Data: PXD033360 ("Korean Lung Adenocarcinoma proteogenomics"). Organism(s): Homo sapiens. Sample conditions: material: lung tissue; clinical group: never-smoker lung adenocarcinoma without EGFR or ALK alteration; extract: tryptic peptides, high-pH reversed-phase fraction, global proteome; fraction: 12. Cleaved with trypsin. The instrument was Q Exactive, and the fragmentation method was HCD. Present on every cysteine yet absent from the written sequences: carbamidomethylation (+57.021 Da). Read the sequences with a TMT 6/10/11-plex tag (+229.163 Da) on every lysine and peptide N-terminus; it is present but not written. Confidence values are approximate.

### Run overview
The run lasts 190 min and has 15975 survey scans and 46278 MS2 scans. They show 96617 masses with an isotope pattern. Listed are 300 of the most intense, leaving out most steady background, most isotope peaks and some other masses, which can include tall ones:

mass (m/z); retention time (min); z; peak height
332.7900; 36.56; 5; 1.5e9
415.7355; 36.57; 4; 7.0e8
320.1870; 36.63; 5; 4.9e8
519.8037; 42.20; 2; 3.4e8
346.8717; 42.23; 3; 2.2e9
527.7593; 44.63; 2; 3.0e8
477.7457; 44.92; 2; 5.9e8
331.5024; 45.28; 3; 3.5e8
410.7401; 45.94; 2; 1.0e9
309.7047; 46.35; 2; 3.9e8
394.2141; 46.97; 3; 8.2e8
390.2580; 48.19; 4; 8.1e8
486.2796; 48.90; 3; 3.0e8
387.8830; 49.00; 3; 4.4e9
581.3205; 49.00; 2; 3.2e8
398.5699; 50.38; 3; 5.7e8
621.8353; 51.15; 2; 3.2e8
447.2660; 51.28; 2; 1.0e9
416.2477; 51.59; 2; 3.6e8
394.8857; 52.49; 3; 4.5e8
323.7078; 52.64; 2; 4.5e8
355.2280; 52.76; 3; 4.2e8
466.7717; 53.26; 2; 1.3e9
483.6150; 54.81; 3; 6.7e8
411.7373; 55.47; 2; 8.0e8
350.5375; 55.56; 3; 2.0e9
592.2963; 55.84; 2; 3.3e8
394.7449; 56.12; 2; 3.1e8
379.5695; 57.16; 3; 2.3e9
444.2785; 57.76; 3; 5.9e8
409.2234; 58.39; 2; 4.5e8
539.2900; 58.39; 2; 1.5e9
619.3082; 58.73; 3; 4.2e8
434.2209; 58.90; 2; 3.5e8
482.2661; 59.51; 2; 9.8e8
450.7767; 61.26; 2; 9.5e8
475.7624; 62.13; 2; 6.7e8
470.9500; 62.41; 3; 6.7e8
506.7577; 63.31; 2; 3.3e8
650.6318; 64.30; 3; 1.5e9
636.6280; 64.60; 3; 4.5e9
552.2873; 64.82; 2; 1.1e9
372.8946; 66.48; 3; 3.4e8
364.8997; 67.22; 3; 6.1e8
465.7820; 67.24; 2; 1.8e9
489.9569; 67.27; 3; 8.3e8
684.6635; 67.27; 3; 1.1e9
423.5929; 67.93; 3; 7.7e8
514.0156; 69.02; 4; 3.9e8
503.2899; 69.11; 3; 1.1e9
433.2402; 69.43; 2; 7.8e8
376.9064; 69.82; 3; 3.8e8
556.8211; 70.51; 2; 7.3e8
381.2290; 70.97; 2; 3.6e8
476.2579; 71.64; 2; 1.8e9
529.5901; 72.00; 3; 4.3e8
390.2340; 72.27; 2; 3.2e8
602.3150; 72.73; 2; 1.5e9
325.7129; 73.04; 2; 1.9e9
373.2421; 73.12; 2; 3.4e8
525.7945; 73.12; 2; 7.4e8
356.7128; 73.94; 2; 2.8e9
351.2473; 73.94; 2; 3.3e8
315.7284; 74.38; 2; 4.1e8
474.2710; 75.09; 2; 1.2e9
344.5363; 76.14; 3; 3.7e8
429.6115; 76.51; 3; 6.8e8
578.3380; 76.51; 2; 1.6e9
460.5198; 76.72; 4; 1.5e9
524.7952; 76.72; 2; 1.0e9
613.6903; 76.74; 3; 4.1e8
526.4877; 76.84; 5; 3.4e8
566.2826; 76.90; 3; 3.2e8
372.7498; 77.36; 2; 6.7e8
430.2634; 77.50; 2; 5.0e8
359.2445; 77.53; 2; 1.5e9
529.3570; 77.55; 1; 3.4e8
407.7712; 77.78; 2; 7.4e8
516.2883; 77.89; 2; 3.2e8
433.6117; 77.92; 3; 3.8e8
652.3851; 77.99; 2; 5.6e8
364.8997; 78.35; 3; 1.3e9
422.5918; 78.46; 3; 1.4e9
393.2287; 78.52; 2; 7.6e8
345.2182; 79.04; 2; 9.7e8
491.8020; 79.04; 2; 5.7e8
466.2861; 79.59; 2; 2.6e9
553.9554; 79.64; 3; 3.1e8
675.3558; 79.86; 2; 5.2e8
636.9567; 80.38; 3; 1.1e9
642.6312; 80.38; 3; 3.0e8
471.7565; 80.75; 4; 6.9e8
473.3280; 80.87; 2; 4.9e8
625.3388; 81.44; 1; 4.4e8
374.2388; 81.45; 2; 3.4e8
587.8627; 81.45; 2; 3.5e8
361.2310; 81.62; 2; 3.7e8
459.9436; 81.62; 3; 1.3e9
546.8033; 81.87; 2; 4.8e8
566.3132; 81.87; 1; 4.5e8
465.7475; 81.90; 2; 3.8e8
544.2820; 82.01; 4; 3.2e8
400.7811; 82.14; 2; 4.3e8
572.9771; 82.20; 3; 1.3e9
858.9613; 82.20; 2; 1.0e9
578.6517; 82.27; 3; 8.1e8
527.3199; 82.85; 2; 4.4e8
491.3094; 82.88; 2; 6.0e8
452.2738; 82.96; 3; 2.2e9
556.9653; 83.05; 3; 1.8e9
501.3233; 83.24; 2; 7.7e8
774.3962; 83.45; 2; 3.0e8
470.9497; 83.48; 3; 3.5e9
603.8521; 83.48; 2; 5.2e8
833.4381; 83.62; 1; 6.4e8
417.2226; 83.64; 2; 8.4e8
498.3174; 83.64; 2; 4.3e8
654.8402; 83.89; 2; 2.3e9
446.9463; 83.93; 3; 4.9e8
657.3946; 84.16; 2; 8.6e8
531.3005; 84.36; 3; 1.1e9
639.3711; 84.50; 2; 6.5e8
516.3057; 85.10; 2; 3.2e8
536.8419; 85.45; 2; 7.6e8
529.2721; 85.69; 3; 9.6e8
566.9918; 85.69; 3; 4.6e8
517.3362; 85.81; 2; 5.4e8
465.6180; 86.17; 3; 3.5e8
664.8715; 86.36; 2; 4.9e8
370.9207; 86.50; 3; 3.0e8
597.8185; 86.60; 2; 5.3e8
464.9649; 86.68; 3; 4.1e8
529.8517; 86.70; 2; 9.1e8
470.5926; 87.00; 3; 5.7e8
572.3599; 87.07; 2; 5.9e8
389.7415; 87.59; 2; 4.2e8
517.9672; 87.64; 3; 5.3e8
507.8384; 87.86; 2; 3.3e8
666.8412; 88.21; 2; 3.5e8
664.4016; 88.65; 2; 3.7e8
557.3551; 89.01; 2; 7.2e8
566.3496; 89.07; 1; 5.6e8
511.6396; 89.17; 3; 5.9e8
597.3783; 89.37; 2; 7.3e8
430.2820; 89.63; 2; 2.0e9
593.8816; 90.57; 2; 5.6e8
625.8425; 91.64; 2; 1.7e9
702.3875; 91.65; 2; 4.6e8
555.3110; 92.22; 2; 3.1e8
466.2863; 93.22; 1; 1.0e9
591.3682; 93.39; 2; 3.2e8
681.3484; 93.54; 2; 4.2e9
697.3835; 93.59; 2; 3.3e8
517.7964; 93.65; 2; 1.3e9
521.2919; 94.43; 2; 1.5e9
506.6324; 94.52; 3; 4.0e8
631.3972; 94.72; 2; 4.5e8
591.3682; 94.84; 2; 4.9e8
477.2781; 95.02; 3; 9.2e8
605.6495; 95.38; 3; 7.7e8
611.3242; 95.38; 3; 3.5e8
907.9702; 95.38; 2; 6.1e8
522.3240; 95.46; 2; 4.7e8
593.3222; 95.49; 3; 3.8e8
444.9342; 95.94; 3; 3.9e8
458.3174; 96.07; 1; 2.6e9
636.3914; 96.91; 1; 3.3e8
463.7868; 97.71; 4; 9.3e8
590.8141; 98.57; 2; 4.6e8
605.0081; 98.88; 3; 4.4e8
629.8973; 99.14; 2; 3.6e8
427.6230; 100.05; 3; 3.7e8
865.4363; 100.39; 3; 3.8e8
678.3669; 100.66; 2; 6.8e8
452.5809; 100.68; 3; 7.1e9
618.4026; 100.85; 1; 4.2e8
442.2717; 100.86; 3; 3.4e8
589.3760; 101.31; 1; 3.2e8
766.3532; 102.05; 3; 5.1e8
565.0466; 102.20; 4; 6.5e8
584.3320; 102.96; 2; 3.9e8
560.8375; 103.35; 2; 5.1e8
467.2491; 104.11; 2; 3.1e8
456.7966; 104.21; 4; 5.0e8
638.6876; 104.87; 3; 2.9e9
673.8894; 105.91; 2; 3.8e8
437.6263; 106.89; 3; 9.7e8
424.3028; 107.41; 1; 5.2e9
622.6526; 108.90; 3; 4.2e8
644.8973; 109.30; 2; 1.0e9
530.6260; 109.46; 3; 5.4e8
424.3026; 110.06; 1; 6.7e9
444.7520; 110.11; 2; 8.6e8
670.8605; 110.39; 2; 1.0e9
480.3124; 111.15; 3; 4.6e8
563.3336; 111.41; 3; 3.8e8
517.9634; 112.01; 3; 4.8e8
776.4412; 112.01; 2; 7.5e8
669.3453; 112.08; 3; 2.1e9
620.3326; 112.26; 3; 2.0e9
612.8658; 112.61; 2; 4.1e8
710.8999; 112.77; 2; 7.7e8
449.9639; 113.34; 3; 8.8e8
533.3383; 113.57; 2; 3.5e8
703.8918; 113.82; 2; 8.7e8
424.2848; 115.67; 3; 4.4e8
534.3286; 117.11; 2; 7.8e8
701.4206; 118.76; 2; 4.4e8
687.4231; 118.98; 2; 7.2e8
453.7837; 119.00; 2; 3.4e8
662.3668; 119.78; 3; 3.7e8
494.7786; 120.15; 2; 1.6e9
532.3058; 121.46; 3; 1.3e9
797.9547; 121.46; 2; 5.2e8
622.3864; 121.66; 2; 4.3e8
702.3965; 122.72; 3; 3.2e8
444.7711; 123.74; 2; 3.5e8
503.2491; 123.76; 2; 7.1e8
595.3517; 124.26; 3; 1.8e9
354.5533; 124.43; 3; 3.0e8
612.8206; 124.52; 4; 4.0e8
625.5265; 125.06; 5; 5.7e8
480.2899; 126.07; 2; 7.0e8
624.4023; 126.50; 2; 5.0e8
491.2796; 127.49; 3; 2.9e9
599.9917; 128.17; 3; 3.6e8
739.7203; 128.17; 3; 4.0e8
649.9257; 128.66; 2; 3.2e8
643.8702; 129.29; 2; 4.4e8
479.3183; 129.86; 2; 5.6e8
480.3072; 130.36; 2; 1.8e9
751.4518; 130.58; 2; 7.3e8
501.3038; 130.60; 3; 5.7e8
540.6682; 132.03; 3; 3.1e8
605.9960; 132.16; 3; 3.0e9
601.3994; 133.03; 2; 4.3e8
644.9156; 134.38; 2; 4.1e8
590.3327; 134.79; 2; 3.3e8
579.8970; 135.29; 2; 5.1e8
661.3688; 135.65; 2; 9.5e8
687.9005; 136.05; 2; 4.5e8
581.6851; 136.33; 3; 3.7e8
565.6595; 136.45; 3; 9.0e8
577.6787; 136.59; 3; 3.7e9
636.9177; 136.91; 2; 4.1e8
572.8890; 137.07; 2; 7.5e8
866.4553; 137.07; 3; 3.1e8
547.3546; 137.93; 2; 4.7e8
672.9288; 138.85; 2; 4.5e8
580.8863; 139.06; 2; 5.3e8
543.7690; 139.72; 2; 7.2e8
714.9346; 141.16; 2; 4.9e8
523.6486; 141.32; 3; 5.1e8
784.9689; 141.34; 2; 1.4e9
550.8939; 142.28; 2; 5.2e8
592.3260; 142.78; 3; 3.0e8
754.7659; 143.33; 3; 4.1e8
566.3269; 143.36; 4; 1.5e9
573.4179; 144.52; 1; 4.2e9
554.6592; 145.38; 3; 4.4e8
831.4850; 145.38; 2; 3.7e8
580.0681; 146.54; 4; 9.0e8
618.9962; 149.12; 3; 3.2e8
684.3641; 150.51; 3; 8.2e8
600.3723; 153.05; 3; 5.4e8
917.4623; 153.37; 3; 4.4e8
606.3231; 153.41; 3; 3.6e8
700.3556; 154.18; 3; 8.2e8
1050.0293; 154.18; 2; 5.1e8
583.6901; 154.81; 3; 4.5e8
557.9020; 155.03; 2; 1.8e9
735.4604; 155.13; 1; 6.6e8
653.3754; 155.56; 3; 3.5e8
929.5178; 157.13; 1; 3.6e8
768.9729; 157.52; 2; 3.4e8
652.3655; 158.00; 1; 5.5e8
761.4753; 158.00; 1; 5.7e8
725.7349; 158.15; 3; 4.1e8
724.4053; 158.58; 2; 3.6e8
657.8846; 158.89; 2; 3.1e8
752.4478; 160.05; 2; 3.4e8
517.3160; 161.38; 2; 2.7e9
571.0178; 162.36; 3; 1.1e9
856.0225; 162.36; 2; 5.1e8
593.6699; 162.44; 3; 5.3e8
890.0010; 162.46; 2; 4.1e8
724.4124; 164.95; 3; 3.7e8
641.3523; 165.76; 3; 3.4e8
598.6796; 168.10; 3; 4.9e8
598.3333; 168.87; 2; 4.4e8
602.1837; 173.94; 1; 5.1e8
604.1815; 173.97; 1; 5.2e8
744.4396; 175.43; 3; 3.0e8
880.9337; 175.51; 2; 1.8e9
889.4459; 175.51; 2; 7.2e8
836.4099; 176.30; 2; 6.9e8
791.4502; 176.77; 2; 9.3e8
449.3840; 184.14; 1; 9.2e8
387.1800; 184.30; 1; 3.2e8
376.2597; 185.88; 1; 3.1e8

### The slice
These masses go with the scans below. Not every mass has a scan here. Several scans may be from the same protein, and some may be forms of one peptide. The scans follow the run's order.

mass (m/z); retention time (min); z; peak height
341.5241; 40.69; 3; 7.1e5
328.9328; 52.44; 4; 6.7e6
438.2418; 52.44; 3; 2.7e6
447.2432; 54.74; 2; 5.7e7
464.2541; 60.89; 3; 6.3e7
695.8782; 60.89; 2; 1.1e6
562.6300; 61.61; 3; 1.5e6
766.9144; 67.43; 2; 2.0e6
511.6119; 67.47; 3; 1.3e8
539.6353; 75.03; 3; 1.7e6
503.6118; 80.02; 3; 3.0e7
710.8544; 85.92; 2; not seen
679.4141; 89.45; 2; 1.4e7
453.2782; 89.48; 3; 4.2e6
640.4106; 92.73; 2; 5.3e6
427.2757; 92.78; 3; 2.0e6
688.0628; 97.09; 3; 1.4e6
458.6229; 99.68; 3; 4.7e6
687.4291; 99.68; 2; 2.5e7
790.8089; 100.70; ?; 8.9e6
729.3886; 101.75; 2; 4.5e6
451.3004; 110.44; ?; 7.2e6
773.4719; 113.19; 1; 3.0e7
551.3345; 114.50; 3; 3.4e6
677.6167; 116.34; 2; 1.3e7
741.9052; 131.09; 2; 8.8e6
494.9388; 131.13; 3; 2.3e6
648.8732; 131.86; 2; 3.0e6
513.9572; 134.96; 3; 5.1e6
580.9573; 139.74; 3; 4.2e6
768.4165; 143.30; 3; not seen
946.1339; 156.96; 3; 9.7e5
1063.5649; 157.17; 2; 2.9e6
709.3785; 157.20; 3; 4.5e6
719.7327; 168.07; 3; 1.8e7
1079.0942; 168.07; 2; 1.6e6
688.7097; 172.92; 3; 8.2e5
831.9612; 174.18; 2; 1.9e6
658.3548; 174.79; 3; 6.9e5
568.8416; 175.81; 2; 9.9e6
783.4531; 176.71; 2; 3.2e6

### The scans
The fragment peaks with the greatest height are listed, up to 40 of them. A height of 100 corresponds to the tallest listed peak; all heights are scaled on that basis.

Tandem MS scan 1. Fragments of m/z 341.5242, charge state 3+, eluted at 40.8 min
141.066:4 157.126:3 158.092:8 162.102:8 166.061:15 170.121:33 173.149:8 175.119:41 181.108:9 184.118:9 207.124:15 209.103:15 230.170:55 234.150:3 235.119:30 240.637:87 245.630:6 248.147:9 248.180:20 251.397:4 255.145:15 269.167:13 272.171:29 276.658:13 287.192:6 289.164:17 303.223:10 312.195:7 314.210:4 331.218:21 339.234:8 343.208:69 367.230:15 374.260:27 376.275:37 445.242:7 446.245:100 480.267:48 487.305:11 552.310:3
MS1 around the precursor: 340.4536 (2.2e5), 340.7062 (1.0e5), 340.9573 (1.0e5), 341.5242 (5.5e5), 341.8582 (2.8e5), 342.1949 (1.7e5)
Assigned peaks:
y1-NH3 158.092
y1 175.119
internal HA-CO 181.108
internal PH-CO 207.124
internal HA 209.103
tag ion 230.170
internal PH 235.119
y4^2 240.637
y2-NH3 255.145
y2 272.171
y5^2 289.164
a1 303.223
b1 331.218
y3 343.208
b2 446.245
y4 480.267
Possible peptides: {"TDPHAPR": 0.99}
Protein: Acyl-CoA dehydrogenase family member 10 (ACAD10, Q6JQN1)

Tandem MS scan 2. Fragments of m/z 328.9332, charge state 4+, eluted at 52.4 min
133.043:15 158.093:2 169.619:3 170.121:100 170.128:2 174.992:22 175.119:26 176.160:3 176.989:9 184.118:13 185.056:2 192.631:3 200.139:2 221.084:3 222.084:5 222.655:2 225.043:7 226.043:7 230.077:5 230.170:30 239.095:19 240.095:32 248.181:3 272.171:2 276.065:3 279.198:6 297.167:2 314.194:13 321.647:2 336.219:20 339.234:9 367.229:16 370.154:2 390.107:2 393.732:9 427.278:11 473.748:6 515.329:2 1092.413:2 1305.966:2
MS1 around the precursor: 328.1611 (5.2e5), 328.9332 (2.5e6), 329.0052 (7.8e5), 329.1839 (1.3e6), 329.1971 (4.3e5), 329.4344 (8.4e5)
Assigned peaks:
imm(C(cam)) 133.043
y1-NH3 158.093
y1 175.119
b1^2 184.118
y3^2 222.655
tag ion 230.170
y4^2 279.198
y2-NH3 314.194
b3^2 321.647
y5^2 336.219
a1 339.234
b1 367.229
b4-NH3^2 370.154
internal CDN 390.107
y6^2 393.732
y3-NH3 427.278
y7^2 473.748
Possible peptides: {"HCDNLLRR": 0.99}
Protein: Acylglycerol kinase, mitochondrial (AGK, Q53H12)

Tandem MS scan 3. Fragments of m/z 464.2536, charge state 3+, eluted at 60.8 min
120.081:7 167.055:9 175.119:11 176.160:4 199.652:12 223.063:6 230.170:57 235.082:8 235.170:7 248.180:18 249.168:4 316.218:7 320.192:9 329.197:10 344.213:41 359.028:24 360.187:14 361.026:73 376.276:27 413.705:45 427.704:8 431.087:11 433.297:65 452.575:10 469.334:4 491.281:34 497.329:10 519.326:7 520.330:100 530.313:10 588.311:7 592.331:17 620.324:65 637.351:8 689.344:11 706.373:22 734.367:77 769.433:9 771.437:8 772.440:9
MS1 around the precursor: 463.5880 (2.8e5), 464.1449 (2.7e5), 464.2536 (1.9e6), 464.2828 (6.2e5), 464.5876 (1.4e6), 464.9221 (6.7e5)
Assigned peaks:
imm(F) 120.081
tag ion 230.170
a1 316.218
y4-H2O^2 320.192
y4^2 329.197
b1 344.213
y1 376.276
b5-NH3^2 427.704
y2 433.297
b2 491.281
y3 520.330
a3 592.331
b3 620.324
a4 706.373
b4 734.367
y5 771.437
Possible peptides: {"NFENHSGK": 0.99}
Protein: Vinculin (VCL, P18206)

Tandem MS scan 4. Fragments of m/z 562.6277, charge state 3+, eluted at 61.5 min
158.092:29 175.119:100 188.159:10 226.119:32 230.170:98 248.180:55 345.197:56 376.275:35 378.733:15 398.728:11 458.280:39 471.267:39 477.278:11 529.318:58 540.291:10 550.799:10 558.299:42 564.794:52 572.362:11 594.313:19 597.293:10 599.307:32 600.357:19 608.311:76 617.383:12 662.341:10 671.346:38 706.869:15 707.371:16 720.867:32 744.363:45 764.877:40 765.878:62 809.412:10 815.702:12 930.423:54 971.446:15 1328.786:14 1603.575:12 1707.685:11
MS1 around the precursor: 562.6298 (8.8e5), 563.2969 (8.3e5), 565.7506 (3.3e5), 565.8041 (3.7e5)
Assigned peaks:
y1-NH3 158.092
y1 175.119
internal PQ 226.119
tag ion 230.170
b1 345.197
b5^2 378.733
b6-NH3^2 398.728
b2 458.280
y4 471.267
b3 529.318
y5-H2O 540.291
y5 558.299
b9^2 564.794
a4 572.362
b10-H2O^2 599.307
b4 600.357
b10^2 608.311
y13-H2O^2 662.341
y13^2 671.346
b12^2 720.867
y7 744.363
y9 930.423
Possible peptides: {"DLAARGEGESPQAR": 0.99}
Protein: Vinculin (VCL, P18206)

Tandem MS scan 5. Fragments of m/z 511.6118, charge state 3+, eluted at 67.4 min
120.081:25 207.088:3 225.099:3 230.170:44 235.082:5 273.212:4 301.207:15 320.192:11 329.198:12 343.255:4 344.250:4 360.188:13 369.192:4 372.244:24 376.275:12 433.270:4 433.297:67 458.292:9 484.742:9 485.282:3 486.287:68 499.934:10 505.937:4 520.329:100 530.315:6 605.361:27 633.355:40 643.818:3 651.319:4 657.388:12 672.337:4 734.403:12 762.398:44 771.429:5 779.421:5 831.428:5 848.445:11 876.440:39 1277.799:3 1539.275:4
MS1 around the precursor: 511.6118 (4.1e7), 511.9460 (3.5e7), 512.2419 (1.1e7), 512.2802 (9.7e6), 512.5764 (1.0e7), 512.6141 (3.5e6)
Relative to scan 3, this peptide measures about 142.07 Da heavier. The peaks in common include that scan's y1, y2, y3, y4^2 and y5. Moved by the same mass: that scan's b1 to 486.287 (b3 here), b2 to 633.355 (b4 here), b3 to 762.398 (b5 here), b4 to 876.440 (b6 here).
Assigned peaks:
imm(F) 120.081
internal HS-H2O 207.088
internal HS 225.099
tag ion 230.170
a1 273.212
b1 301.207
y4-H2O^2 320.192
y4^2 329.198
a2 344.250
b2 372.244
y1 376.275
y2 433.297
a3 458.292
b3 486.287
parent-NH3^3 505.937
y3 520.329
a4 605.361
b4 633.355
y4 657.388
a5 734.403
b5 762.398
y5 771.429
a6 848.445
b6 876.440
Possible peptides: {"AANFENHSGK": 0.99}
Protein: Vinculin (VCL, P18206)

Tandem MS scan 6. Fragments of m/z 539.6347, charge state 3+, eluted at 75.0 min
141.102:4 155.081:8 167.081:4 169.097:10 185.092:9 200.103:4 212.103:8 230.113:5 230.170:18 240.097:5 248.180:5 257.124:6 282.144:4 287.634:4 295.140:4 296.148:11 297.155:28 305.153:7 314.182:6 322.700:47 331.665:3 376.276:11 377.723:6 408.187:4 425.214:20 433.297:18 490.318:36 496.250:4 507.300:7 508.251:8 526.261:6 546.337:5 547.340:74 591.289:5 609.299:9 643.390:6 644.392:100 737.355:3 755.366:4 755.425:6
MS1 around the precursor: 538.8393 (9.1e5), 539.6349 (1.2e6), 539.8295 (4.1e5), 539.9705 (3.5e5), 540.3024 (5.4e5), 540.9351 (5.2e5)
Assigned peaks:
tag ion 230.170
y1 376.276
y2 433.297
b4 644.392
Possible peptides: {"EIATNPEEAGK": 0.85}
Protein: Rho GTPase-activating protein 25 (ARHGAP25, P42331)

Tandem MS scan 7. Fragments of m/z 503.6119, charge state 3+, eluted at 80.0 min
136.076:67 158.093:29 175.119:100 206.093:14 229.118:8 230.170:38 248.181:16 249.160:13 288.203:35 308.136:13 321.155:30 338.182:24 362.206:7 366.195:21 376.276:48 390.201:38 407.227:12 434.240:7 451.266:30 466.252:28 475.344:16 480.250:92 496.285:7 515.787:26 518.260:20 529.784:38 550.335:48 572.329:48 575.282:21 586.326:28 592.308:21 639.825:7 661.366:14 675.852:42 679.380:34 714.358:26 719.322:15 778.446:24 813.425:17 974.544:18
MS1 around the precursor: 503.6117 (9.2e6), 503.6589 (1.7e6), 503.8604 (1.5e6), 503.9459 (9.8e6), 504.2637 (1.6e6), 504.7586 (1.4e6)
Assigned peaks:
imm(Y) 136.076
y1-NH3 158.093
y1 175.119
internal VE 229.118
tag ion 230.170
y2-NH3 321.155
y2 338.182
a1 362.206
b4^2 366.195
b1 390.201
y3-NH3 434.240
y3 451.266
b6^2 480.250
y8^2 496.285
b2 518.260
b7^2 529.784
y4 550.335
b3 575.282
b8^2 586.326
y5-H2O 661.366
y5 679.380
b4-NH3 714.358
y6 778.446
b5-NH3 813.425
y8-NH3 974.544
Possible peptides: {"CQGRVEVLYR": 0.99}
Protein: Scavenger receptor cysteine-rich domain-containing protein DMBT1 (DMBT1, Q9UGM3)

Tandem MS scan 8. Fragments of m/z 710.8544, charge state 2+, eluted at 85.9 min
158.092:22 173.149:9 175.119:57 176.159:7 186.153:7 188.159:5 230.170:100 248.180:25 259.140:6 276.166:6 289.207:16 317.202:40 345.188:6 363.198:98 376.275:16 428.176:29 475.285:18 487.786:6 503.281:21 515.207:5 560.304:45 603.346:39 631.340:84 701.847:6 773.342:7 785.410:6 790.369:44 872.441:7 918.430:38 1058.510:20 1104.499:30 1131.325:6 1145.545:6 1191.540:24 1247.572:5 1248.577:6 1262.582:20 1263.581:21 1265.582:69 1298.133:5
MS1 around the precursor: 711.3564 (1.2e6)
Assigned peaks:
y1-NH3 158.092
y1 175.119
tag ion 230.170
y2-NH3 259.140
y2 276.166
a1 289.207
b1 317.202
y3-H2O 345.188
y3 363.198
internal PGSAD 428.176
a2 475.285
b2 503.281
internal PGSADS 515.207
b3 560.304
a4 603.346
b4 631.340
parent-H2O^2 701.847
y8-NH3 773.342
b6 785.410
y8 790.369
b7 872.441
y10 918.430
b9 1058.510
y11 1104.499
b10 1145.545
Possible peptides: {"SWGAPGSADSTR": 0.99}
Protein: Antigen peptide transporter 1 (TAP1, Q03518)

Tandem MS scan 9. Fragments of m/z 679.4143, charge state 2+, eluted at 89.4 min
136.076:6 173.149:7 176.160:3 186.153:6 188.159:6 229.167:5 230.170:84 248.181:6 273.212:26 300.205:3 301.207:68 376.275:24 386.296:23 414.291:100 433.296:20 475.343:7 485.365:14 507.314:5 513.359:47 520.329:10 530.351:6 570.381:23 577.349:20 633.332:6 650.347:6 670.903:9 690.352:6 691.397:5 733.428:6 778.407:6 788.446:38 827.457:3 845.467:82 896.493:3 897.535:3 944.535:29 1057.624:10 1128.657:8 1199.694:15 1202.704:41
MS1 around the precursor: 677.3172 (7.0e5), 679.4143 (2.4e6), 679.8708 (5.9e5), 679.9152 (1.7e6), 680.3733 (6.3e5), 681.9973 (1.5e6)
Assigned peaks:
tag ion 230.170
a1 273.212
b1 301.207
y1 376.275
a2 386.296
b2 414.291
y2 433.296
a3 485.365
b3 513.359
y3 520.329
b4 570.381
y4 577.349
parent-NH3^2 670.903
y5 691.397
y6 788.446
y7-H2O 827.457
y7 845.467
y8 944.535
y9 1057.624
Possible peptides: {"ALVGPNGSGK": 0.99}
Protein: Antigen peptide transporter 1 (TAP1, Q03518) (or a close relative)

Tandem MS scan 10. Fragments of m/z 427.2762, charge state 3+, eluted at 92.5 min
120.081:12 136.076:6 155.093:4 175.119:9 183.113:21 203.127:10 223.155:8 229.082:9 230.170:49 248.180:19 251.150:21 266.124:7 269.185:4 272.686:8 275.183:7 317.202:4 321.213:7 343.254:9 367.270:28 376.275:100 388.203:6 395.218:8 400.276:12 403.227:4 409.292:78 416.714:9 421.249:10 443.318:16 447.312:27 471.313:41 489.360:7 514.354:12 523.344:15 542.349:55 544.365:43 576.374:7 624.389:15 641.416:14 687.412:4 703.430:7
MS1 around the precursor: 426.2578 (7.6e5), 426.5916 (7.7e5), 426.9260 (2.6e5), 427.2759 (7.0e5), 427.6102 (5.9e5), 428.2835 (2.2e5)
Assigned peaks:
tag ion 230.170
y3^2 272.686
y4^2 321.213
b1 343.254
y1 376.275
b2 400.276
a3 443.318
y2 447.312
b3 471.313
a4 514.354
b4 542.349
y3 544.365
y4-NH3 624.389
y4 641.416
Possible peptides: {"LGAAPPPAK": 0.99}
Protein: Vacuolar protein sorting-associated protein 18 homolog (VPS18, Q9P253)

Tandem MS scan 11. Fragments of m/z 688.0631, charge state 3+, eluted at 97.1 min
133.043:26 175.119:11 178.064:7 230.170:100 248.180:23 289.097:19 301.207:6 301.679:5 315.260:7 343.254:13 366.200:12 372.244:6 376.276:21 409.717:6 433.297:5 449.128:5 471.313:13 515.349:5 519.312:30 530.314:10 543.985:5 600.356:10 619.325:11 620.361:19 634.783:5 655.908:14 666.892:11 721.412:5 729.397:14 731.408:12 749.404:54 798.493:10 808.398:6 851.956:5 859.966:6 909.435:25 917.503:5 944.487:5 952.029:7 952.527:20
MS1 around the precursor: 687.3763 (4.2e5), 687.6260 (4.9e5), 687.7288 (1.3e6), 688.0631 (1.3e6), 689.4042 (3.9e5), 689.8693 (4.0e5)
Assigned peaks:
tag ion 230.170
a1 315.260
b1 343.254
y1 376.276
b2 471.313
y2-NH3 515.349
b3 600.356
y10^2 666.892
b4 729.397
y11^2 731.408
y13^2 859.966
b6 944.487
Possible peptides: {"LQEESQTATAQLRK at M+1": 0.85}
Protein: Signal-induced proliferation-associated 1-like protein 2 (SIPA1L2, Q9P2F8)

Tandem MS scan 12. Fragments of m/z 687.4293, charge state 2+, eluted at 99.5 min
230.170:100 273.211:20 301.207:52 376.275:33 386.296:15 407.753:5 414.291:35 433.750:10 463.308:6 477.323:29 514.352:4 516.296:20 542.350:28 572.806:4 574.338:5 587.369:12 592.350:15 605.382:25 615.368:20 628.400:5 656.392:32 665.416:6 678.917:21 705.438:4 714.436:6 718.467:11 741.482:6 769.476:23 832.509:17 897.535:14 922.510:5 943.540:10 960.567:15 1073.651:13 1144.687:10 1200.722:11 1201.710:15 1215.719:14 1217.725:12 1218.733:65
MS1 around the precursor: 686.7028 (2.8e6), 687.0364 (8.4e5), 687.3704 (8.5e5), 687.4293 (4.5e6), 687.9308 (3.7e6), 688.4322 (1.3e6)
Assigned peaks:
tag ion 230.170
a1 273.211
b1 301.207
y1 376.275
a2 386.296
y5-H2O^2 407.753
b2 414.291
y2 477.323
a3 514.352
b3 542.350
y3-H2O 587.369
y3 605.382
a4 628.400
b4 656.392
parent-NH3^2 678.917
y4 718.467
a5 741.482
b5 769.476
y5 832.509
b6 897.535
y6-NH3 943.540
y6 960.567
y7 1073.651
Possible peptides: {"ALQNLQTK": 0.99}
Protein: Vinculin (VCL, P18206)

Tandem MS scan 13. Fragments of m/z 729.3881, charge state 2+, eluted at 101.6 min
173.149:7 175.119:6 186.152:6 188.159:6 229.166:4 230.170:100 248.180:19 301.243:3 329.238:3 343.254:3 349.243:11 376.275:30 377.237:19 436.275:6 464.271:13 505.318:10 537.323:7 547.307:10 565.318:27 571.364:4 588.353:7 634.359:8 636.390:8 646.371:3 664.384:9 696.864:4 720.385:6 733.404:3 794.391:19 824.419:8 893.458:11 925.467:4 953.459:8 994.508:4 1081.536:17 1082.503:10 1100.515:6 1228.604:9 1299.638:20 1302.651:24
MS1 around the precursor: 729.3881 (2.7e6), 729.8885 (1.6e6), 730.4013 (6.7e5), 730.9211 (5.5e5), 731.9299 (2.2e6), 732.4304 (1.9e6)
Assigned peaks:
tag ion 230.170
a1 349.243
y1 376.275
b1 377.237
a2 436.275
b2 464.271
y2 505.318
a3 537.323
b3-H2O 547.307
b3 565.318
y3 634.359
a4 636.390
b4-H2O 646.371
b4 664.384
parent-H2O^2 720.385
y4 794.391
b5 824.419
y5 893.458
a6 925.467
b6 953.459
y6 994.508
y7 1081.536
b7 1082.503
Possible peptides: {"FSTVCEEK": 0.99}
Protein: WASH complex subunit 3 (WASHC3, Q9Y3C0)

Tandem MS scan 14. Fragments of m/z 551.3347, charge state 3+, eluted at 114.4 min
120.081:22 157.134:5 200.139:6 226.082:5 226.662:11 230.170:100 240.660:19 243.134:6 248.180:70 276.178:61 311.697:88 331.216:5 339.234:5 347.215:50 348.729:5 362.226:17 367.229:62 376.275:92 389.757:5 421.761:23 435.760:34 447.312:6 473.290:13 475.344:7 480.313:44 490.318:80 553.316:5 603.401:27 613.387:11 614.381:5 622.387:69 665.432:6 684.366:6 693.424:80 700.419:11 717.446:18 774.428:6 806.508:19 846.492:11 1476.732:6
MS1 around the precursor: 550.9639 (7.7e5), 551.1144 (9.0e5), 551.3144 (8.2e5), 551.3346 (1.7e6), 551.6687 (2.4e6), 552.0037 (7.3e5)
Assigned peaks:
tag ion 230.170
b2^2 240.660
internal LE 243.134
b3^2 276.178
b4^2 311.697
a1 339.234
b5^2 347.215
b1 367.229
y1 376.275
y2-NH3 473.290
b2 480.313
y2 490.318
y3 603.401
b4 622.387
a5 665.432
b5 693.424
y4-NH3 700.419
y4 717.446
b6 806.508
y5 846.492
Possible peptides: {"HLAAALENLNK": 0.99}
Protein: WASH complex subunit 5 (WASHC5, Q12768)

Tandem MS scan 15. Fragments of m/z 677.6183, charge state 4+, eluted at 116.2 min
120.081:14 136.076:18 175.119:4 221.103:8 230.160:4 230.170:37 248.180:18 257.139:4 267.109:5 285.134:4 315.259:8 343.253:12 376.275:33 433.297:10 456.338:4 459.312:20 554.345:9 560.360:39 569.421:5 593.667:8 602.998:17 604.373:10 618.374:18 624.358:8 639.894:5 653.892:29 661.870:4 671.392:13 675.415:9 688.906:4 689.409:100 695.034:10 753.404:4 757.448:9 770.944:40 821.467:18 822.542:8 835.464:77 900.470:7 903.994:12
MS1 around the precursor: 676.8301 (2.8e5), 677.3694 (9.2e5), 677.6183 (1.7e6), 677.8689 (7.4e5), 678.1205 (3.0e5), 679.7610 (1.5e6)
Assigned peaks:
imm(F) 120.081
imm(Y) 136.076
tag ion 230.170
internal HF-CO 257.139
internal EH 267.109
internal HF 285.134
a1 315.259
b1 343.253
y1 376.275
b2 456.338
y2-CH4SO 459.312
b8^2 554.345
y3-CH4SO 560.360
b3 569.421
b14^3 602.998
b9^2 618.374
y3 624.358
b10^2 653.892
b11^2 689.409
b16^3 695.034
y4 753.404
b12^2 770.944
b5-NH3 822.542
b13^2 835.464
y5 900.470
b14^2 903.994
Possible peptides: {"ILLRNPGNQAAYEHFETM[+15.9949]K at M+1": 0.99}
Protein: Vinculin (VCL, P18206)

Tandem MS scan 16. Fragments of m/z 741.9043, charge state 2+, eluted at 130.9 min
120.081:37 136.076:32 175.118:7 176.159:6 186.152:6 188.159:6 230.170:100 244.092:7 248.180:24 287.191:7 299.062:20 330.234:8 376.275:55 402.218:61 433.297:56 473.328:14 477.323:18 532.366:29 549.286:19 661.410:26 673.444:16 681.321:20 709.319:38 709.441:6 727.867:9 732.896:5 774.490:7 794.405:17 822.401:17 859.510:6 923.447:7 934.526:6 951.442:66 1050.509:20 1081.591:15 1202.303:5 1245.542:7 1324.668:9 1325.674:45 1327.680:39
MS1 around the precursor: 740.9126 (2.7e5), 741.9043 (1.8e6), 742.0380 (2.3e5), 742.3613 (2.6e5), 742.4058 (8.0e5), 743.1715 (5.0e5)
Assigned peaks:
imm(F) 120.081
tag ion 230.170
b1 287.191
y1 376.275
b2 402.218
y2 433.297
y3 532.366
b3 549.286
y4 661.410
a4 681.321
b4 709.319
parent-H2O^2 732.896
y5 774.490
a5 794.405
b5 822.401
a6 923.447
y6 934.526
b6 951.442
b7 1050.509
y7 1081.591
Possible peptides: {"GDFCIEVGK": 0.99}
Protein: Nucleoside diphosphate kinase 3 (NME3, Q13232)

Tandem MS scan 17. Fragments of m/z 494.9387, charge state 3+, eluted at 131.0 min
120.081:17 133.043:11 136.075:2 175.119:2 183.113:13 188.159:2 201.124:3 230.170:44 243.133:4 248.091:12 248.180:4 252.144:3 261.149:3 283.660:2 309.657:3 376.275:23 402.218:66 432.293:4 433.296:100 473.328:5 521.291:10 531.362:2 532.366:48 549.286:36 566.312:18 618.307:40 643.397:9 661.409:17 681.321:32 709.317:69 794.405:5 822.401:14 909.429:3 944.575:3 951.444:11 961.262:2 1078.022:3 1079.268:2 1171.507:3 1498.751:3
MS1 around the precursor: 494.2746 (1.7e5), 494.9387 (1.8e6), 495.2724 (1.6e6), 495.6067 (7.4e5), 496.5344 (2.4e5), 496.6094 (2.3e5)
Same neutral mass as scan 16, at another charge and at about the same time. Recurring here: scan 16's b3, b4, b5, b6, y1, y2, y3 and y4.
Assigned peaks:
imm(F) 120.081
imm(C(cam)) 133.043
tag ion 230.170
internal IE 243.133
y1 376.275
b2 402.218
y2 433.296
a3 521.291
y3 532.366
b3 549.286
y4-H2O 643.397
y4 661.409
a4 681.321
b4 709.317
a5 794.405
b5 822.401
b6 951.444
Possible peptides: {"GDFCIEVGK": 0.99}
Protein: Nucleoside diphosphate kinase 3 (NME3, Q13232)

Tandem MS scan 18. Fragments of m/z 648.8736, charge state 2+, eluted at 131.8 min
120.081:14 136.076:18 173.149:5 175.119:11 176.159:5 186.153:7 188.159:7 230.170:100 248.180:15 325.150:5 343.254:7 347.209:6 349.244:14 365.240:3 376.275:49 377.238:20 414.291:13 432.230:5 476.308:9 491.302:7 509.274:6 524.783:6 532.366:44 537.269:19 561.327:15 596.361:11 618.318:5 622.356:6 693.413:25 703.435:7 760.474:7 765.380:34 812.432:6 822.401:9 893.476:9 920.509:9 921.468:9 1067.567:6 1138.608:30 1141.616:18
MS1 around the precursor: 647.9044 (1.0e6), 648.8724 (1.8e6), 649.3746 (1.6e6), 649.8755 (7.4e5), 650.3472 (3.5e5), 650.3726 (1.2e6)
Assigned peaks:
imm(F) 120.081
tag ion 230.170
a1 349.244
y1 376.275
b1 377.238
a2 509.274
y3 532.366
b2 537.269
a3 622.356
y5 760.474
b4 765.380
b5 822.401
a6 893.476
y6 920.509
b6 921.468
Possible peptides: {"FCLDGVK": 0.95}
Protein: Nicotinamide N-methyltransferase (NNMT, P40261)

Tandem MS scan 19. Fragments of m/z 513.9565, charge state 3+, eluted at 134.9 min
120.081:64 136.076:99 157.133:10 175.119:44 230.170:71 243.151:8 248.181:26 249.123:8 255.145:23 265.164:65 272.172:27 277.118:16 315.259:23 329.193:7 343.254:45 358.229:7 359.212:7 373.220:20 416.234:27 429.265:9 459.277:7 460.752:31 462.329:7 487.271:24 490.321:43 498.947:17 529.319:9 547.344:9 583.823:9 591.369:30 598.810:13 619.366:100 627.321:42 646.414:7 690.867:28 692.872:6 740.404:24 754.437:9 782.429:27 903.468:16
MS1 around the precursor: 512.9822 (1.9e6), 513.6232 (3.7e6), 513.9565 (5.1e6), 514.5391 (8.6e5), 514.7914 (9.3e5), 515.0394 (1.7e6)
Assigned peaks:
imm(F) 120.081
imm(Y) 136.076
y1 175.119
tag ion 230.170
internal FE-CO 249.123
y2-NH3 255.145
y4^2 265.164
y2 272.172
internal FE 277.118
a1 315.259
b1 343.254
y3 373.220
y7^2 460.752
a2 462.329
b2 490.321
y4 529.319
b7^2 583.823
a3 591.369
y9^2 598.810
b3 619.366
y5-NH3 627.321
y6-NH3 740.404
a4 754.437
b4 782.429
y7-NH3 903.468
Possible peptides: {"IFEYLDRTPR at M+1": 0.99}
Protein: Antigen peptide transporter 1 (TAP1, Q03518)

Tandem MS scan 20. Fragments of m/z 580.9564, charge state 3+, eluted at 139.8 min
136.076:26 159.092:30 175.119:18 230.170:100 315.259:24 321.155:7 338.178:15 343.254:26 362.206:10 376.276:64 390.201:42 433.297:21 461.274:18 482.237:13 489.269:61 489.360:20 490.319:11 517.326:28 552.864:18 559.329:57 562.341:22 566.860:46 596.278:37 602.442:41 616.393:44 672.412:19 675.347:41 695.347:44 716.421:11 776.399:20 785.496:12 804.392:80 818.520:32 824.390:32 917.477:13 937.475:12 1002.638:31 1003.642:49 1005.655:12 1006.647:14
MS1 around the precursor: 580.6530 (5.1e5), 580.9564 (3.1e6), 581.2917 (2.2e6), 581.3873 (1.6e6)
Assigned peaks:
imm(Y) 136.076
imm(W) 159.092
y1 175.119
tag ion 230.170
y2-NH3 321.155
y2 338.178
a1 362.206
b1 390.201
a2 461.274
y4 482.237
b2 489.269
y5 596.278
b3 675.347
y6 695.347
a4 776.399
b4 804.392
y7 824.390
b5 917.477
y8 937.475
Possible peptides: {"CVWEIEVNSGYR": 0.99}
Protein: Scavenger receptor cysteine-rich domain-containing protein DMBT1 (DMBT1, Q9UGM3)

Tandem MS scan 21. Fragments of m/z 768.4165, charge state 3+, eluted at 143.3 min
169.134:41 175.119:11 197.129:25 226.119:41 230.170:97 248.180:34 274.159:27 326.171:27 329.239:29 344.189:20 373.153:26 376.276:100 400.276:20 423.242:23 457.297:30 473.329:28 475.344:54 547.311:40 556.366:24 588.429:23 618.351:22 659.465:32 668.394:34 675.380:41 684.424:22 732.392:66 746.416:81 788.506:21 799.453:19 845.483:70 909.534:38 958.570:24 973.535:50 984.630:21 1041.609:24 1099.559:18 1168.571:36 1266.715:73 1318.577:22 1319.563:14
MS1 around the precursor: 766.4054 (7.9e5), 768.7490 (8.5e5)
Assigned peaks:
y1 175.119
tag ion 230.170
b1 329.239
internal PQM[+15.9949] 373.153
b2 400.276
y9^2 423.242
b3 547.311
b4 618.351
b5-CH4SO 668.394
y7 675.380
b5 732.392
y8 746.416
b6 845.483
b7-CH4SO 909.534
y10 958.570
b7 973.535
y11-CH4SO 1041.609
y13-CH4SO 1266.715
Possible peptides: {"VAM[+15.9949]ANIQPQM[+15.9949]LVAGATSIAR": 0.95}
Protein: Vinculin (VCL, P18206)

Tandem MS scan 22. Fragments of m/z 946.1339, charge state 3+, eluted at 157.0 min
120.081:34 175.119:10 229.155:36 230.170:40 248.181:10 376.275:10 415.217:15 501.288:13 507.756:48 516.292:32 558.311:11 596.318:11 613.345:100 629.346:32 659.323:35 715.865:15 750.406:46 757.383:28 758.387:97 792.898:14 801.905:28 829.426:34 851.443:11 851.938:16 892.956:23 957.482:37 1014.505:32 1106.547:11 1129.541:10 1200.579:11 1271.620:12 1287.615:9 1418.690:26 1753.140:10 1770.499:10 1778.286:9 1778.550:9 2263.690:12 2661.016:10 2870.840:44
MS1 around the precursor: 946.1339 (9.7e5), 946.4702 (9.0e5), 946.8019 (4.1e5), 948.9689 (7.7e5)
Assigned peaks:
imm(F) 120.081
y1 175.119
tag ion 230.170
b3 501.288
y4 516.292
b4 558.311
y5-NH3 596.318
y5 613.345
b5 629.346
y6 750.406
y13-H2O^2 757.383
b6 758.387
b7 829.426
b8 957.482
b9 1014.505
y9 1129.541
y10 1200.579
y11 1271.620
b12-H2O 1287.615
parent^2 1418.690
Possible peptides: {"AAEGAEAQGFSGLFAAYTDHPPPFR": 0.99}
Protein: Vacuolar protein sorting-associated protein 18 homolog (VPS18, Q9P253)

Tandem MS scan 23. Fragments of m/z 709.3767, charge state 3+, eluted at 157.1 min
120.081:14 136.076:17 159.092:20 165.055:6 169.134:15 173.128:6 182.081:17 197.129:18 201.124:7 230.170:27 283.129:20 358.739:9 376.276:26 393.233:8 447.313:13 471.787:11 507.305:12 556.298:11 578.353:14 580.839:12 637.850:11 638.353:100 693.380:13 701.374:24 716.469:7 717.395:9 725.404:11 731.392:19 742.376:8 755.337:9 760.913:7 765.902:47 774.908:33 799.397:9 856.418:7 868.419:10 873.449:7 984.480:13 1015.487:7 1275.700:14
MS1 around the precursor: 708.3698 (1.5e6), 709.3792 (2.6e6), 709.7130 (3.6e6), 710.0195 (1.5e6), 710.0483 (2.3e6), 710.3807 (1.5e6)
Assigned peaks:
imm(F) 120.081
imm(Y) 136.076
imm(W) 159.092
internal PV-CO 169.134
internal VT-CO 173.128
y1 182.081
internal PV 197.129
internal VT 201.124
tag ion 230.170
y2 283.129
b2^2 358.739
b4^2 471.787
b5^2 507.305
b6^2 580.839
b7^2 638.353
b2 716.469
b8^2 731.392
b9-H2O^2 765.902
b9^2 774.908
b7 1275.700
Possible peptides: {"KEPEAFDWSPVVTY": 0.99}
Protein: Nicotinamide N-methyltransferase (NNMT, P40261)

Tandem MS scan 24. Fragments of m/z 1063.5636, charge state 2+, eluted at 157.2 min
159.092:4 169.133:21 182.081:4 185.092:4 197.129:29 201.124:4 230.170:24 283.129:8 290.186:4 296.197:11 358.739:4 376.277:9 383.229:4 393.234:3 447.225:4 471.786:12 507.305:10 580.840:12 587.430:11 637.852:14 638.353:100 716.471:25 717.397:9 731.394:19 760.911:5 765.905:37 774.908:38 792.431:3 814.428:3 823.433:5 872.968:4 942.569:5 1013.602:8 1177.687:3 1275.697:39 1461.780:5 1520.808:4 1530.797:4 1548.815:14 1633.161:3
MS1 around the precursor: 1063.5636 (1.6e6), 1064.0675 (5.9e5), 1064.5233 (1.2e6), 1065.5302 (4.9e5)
Same neutral mass as scan 23, at another charge and at about the same time. Recurring here: that scan's b2, b7, b7^2, b8^2, b9^2, y1 and y2.
Assigned peaks:
imm(W) 159.092
internal PV-CO 169.133
y1 182.081
internal SP 185.092
internal PV 197.129
internal VT 201.124
tag ion 230.170
y2 283.129
internal PVV 296.197
internal SPVV 383.229
b1 587.430
b7^2 638.353
b2 716.471
b8^2 731.394
b9-H2O^2 765.905
b9^2 774.908
b10-H2O^2 814.428
b10^2 823.433
b11^2 872.968
b4 942.569
b5 1013.602
b7 1275.697
b8 1461.780
a9 1520.808
b9-H2O 1530.797
b9 1548.815
Possible peptides: {"KEPEAFDWSPVVTY": 0.99}
Protein: Nicotinamide N-methyltransferase (NNMT, P40261)

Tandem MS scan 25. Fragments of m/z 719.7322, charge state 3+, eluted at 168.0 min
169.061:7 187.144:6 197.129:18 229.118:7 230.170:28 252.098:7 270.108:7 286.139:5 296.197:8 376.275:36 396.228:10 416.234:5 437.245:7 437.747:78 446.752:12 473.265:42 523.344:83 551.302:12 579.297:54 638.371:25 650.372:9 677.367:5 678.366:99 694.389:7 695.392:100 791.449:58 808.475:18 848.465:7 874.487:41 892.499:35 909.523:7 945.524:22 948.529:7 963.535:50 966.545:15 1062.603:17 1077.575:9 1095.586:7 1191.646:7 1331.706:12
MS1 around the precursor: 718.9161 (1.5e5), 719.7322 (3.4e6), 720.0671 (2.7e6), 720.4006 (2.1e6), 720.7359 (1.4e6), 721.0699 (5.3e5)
Assigned peaks:
internal VE 229.118
tag ion 230.170
internal VEG 286.139
y1 376.275
y5-NH3^2 396.228
b2 416.234
y6-NH3^2 446.752
y2 523.344
a3 551.302
b3 579.297
y3 638.371
a4 650.372
b4 678.366
y4 695.392
b5 791.449
y5 808.475
b6-H2O 874.487
b6 892.499
y6 909.523
b7-H2O 945.524
y7-H2O 948.529
b7 963.535
y7 966.545
b8 1062.603
y8-H2O 1077.575
y8 1095.586
b9 1191.646
b11-H2O 1331.706
Possible peptides: {"EGYVLTAVEGTIGDFK": 0.99}
Protein: BOS complex subunit NOMO2 (NOMO2, Q5JPE7) (or a close relative)

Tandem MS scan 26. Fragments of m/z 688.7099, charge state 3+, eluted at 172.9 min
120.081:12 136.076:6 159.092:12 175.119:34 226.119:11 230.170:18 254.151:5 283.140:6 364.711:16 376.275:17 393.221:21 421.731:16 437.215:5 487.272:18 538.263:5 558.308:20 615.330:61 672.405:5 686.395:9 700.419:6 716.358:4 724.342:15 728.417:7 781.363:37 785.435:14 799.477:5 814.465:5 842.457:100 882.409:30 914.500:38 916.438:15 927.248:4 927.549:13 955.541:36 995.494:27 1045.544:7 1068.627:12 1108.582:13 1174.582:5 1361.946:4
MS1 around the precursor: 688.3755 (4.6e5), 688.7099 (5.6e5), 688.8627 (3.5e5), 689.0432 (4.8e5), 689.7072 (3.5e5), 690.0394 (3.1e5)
Assigned peaks:
imm(F) 120.081
imm(W) 159.092
y1 175.119
tag ion 230.170
y3 437.215
b3 487.272
y4 538.263
b4 558.308
b5 615.330
a6 700.419
y5 724.342
b6 728.417
y6 781.363
b7 785.435
a8 814.465
b8 842.457
y7 882.409
a9 927.549
b9 955.541
y8 995.494
b10 1068.627
y9 1108.582
Possible peptides: {"EGAAGLGGLLLTGWTFDR at M+1": 0.99}
Protein: Plexin-C1 (PLXNC1, O60486)

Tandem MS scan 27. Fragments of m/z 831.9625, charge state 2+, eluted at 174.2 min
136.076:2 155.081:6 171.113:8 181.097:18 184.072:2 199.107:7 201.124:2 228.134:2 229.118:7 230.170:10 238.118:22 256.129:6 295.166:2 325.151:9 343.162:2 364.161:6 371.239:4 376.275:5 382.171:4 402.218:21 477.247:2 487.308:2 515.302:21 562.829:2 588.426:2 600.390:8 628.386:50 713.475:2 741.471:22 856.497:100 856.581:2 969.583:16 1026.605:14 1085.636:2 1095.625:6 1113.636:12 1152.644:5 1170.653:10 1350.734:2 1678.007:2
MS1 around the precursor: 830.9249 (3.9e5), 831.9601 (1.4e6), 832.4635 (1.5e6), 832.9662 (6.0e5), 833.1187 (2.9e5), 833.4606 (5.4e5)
Assigned peaks:
imm(Y) 136.076
internal GP 155.081
internal IG 171.113
internal PT-H2O 181.097
internal PT 199.107
internal DL-CO 201.124
internal DL 229.118
tag ion 230.170
internal GPT-H2O 238.118
internal GPT 256.129
y2 295.166
internal SGPT 343.162
b2 402.218
a3 487.308
b3 515.302
a4 600.390
b4 628.386
a5 713.475
b5 741.471
b6 856.497
b7 969.583
b8 1026.605
a9 1085.636
b9-H2O 1095.625
b9 1113.636
b10-H2O 1152.644
b10 1170.653
Possible peptides: {"GDLLIDIGSGPTIY": 0.99}
Protein: Nicotinamide N-methyltransferase (NNMT, P40261)

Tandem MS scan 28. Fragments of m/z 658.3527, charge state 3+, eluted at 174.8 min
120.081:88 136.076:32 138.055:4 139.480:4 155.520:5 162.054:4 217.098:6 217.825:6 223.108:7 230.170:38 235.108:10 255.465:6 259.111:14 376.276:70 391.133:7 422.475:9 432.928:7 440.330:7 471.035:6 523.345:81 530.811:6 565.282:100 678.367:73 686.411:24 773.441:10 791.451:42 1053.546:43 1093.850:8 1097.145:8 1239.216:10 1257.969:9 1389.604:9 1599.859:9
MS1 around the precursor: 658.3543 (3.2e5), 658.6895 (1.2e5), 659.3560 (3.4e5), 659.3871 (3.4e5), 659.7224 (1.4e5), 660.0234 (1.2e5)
Assigned peaks:
imm(F) 120.081
imm(Y) 136.076
internal FS-H2O 217.098
tag ion 230.170
internal FS 235.108
y1 376.276
y2 523.345
b3 565.282
b4 678.367
y3 686.411
y4 773.441
b5 791.451
b7 1053.546
Possible peptides: {"YGDIIFDFSYFK": 0.99}
Protein: WASH complex subunit 5 (WASHC5, Q12768)

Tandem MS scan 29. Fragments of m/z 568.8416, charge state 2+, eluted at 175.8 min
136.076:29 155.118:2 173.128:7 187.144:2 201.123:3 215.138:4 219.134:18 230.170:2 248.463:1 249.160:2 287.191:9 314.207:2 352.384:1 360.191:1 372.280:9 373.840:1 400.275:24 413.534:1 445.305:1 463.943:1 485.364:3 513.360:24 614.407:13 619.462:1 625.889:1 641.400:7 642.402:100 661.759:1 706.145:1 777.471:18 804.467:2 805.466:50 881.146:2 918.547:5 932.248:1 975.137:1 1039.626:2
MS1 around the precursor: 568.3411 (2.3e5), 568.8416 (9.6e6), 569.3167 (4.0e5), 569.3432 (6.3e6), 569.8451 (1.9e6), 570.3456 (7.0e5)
Assigned peaks:
imm(Y) 136.076
internal LT-CO 187.144
y2-H2O 201.123
internal LT 215.138
y2 219.134
tag ion 230.170
b1 287.191
y3-H2O 314.207
a2 372.280
b2 400.275
a3 485.364
b3 513.360
a4 614.407
b4 642.402
a5 777.471
b5 805.466
b6 918.547
Possible peptides: {"GILEYLTV": 0.99}
Protein: Vinculin (VCL, P18206)

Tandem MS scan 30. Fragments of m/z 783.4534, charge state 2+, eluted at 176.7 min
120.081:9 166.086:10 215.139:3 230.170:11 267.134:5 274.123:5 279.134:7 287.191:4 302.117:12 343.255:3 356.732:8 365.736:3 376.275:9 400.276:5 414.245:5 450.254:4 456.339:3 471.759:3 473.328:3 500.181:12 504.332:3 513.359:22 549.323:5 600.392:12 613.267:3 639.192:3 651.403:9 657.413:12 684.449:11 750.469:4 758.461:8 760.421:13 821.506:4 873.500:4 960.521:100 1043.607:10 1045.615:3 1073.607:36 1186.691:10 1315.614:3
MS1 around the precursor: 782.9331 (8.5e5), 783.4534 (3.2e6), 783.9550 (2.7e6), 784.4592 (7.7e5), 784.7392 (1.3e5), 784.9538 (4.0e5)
Assigned peaks:
imm(F) 120.081
y1 166.086
internal LT 215.139
tag ion 230.170
y2 267.134
b1 287.191
b2 400.276
b3 513.359
b4 600.392
b5 657.413
b6 758.461
b8 960.521
a9 1045.615
b9 1073.607
b10 1186.691
Possible peptides: {"GILSGTSDLLLTF": 0.99}
Protein: Vinculin (VCL, P18206)

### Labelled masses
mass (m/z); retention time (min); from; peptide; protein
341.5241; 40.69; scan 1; TDPHAPR; ACAD10
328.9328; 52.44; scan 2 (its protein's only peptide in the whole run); HCDNLLRR; AGK (rests on one peptide)
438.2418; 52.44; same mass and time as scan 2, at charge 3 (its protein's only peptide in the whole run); HCDNLLRR; AGK (rests on one peptide)
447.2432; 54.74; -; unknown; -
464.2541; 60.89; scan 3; NFENHSGK; VCL
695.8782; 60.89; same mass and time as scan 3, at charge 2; NFENHSGK; VCL
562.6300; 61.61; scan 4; DLAARGEGESPQAR; VCL
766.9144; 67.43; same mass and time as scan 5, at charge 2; AANFENHSGK; VCL
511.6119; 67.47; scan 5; AANFENHSGK; VCL
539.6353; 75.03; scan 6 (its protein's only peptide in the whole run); EIATNPEEAGK; ARHGAP25 (rests on one peptide)
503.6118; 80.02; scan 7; CQGRVEVLYR; DMBT1
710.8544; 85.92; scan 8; SWGAPGSADSTR; TAP1
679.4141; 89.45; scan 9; ALVGPNGSGK; TAP1 (or a close relative)
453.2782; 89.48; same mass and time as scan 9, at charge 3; ALVGPNGSGK; TAP1 (or a close relative)
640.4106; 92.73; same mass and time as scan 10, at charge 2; LGAAPPPAK; VPS18
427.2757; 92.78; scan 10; LGAAPPPAK; VPS18
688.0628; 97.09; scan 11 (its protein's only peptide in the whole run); LQEESQTATAQLRK at M+1; SIPA1L2 (rests on one peptide)
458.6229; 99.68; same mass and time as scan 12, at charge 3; ALQNLQTK; VCL
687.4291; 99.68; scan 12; ALQNLQTK; VCL
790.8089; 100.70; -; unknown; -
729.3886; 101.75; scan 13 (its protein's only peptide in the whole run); FSTVCEEK; WASHC3 (rests on one peptide)
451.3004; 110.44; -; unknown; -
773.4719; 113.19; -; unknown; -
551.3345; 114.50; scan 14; HLAAALENLNK; WASHC5
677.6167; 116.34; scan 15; ILLRNPGNQAAYEHFETM[+15.9949]K at M+1; VCL
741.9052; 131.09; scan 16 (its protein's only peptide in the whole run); GDFCIEVGK; NME3 (rests on one peptide)
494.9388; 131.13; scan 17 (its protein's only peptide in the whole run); GDFCIEVGK; NME3 (rests on one peptide)
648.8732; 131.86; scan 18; FCLDGVK; NNMT
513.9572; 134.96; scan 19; IFEYLDRTPR at M+1; TAP1
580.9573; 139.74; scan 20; CVWEIEVNSGYR; DMBT1
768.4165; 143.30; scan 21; VAM[+15.9949]ANIQPQM[+15.9949]LVAGATSIAR; VCL
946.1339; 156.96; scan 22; AAEGAEAQGFSGLFAAYTDHPPPFR; VPS18
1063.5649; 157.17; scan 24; KEPEAFDWSPVVTY; NNMT
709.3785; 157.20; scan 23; KEPEAFDWSPVVTY; NNMT
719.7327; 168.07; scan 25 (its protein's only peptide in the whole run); EGYVLTAVEGTIGDFK; NOMO2 (or a close relative) (rests on one peptide)
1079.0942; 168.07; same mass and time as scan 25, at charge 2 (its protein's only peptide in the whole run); EGYVLTAVEGTIGDFK; NOMO2 (or a close relative) (rests on one peptide)
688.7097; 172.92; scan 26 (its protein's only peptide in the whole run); EGAAGLGGLLLTGWTFDR at M+1; PLXNC1 (rests on one peptide)
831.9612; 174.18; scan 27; GDLLIDIGSGPTIY; NNMT
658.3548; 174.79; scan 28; YGDIIFDFSYFK; WASHC5
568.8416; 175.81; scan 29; GILEYLTV; VCL
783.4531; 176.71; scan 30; GILSGTSDLLLTF; VCL

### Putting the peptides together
- Scans 3, 4, 5, 12, 15, 21, 29 and 30: 8 peptides of Vinculin (VCL, P18206). These scans cover residues 114-126, 140-147, 469-476, 557-570, 630-639, 681-699 and 739-758 of its 1134 residues.
- Scans 7 and 20: 2 peptides of Scavenger receptor cysteine-rich domain-containing protein DMBT1 (DMBT1, Q9UGM3). These scans cover residues 372-381 and 1792-1803 of its 2413 residues.
- Scans 8, 9 and 19: 3 peptides of Antigen peptide transporter 1 (TAP1, Q03518). These scans cover residues 118-129, 478-487 and 535-544 of its 748 residues. 1 of the peptides could also come from a close relative.
- Scans 10 and 22: 2 peptides of Vacuolar protein sorting-associated protein 18 homolog (VPS18, Q9P253). These scans cover residues 235-259 and 902-910 of its 973 residues.
- Scans 14 and 28: 2 peptides of WASH complex subunit 5 (WASHC5, Q12768). These scans cover residues 51-62 and 975-985 of its 1159 residues.
- Scans 18, 23, 24 and 27: 3 peptides of Nicotinamide N-methyltransferase (NNMT, P40261). These scans cover residues 49-69 and 100-113 of its 264 residues.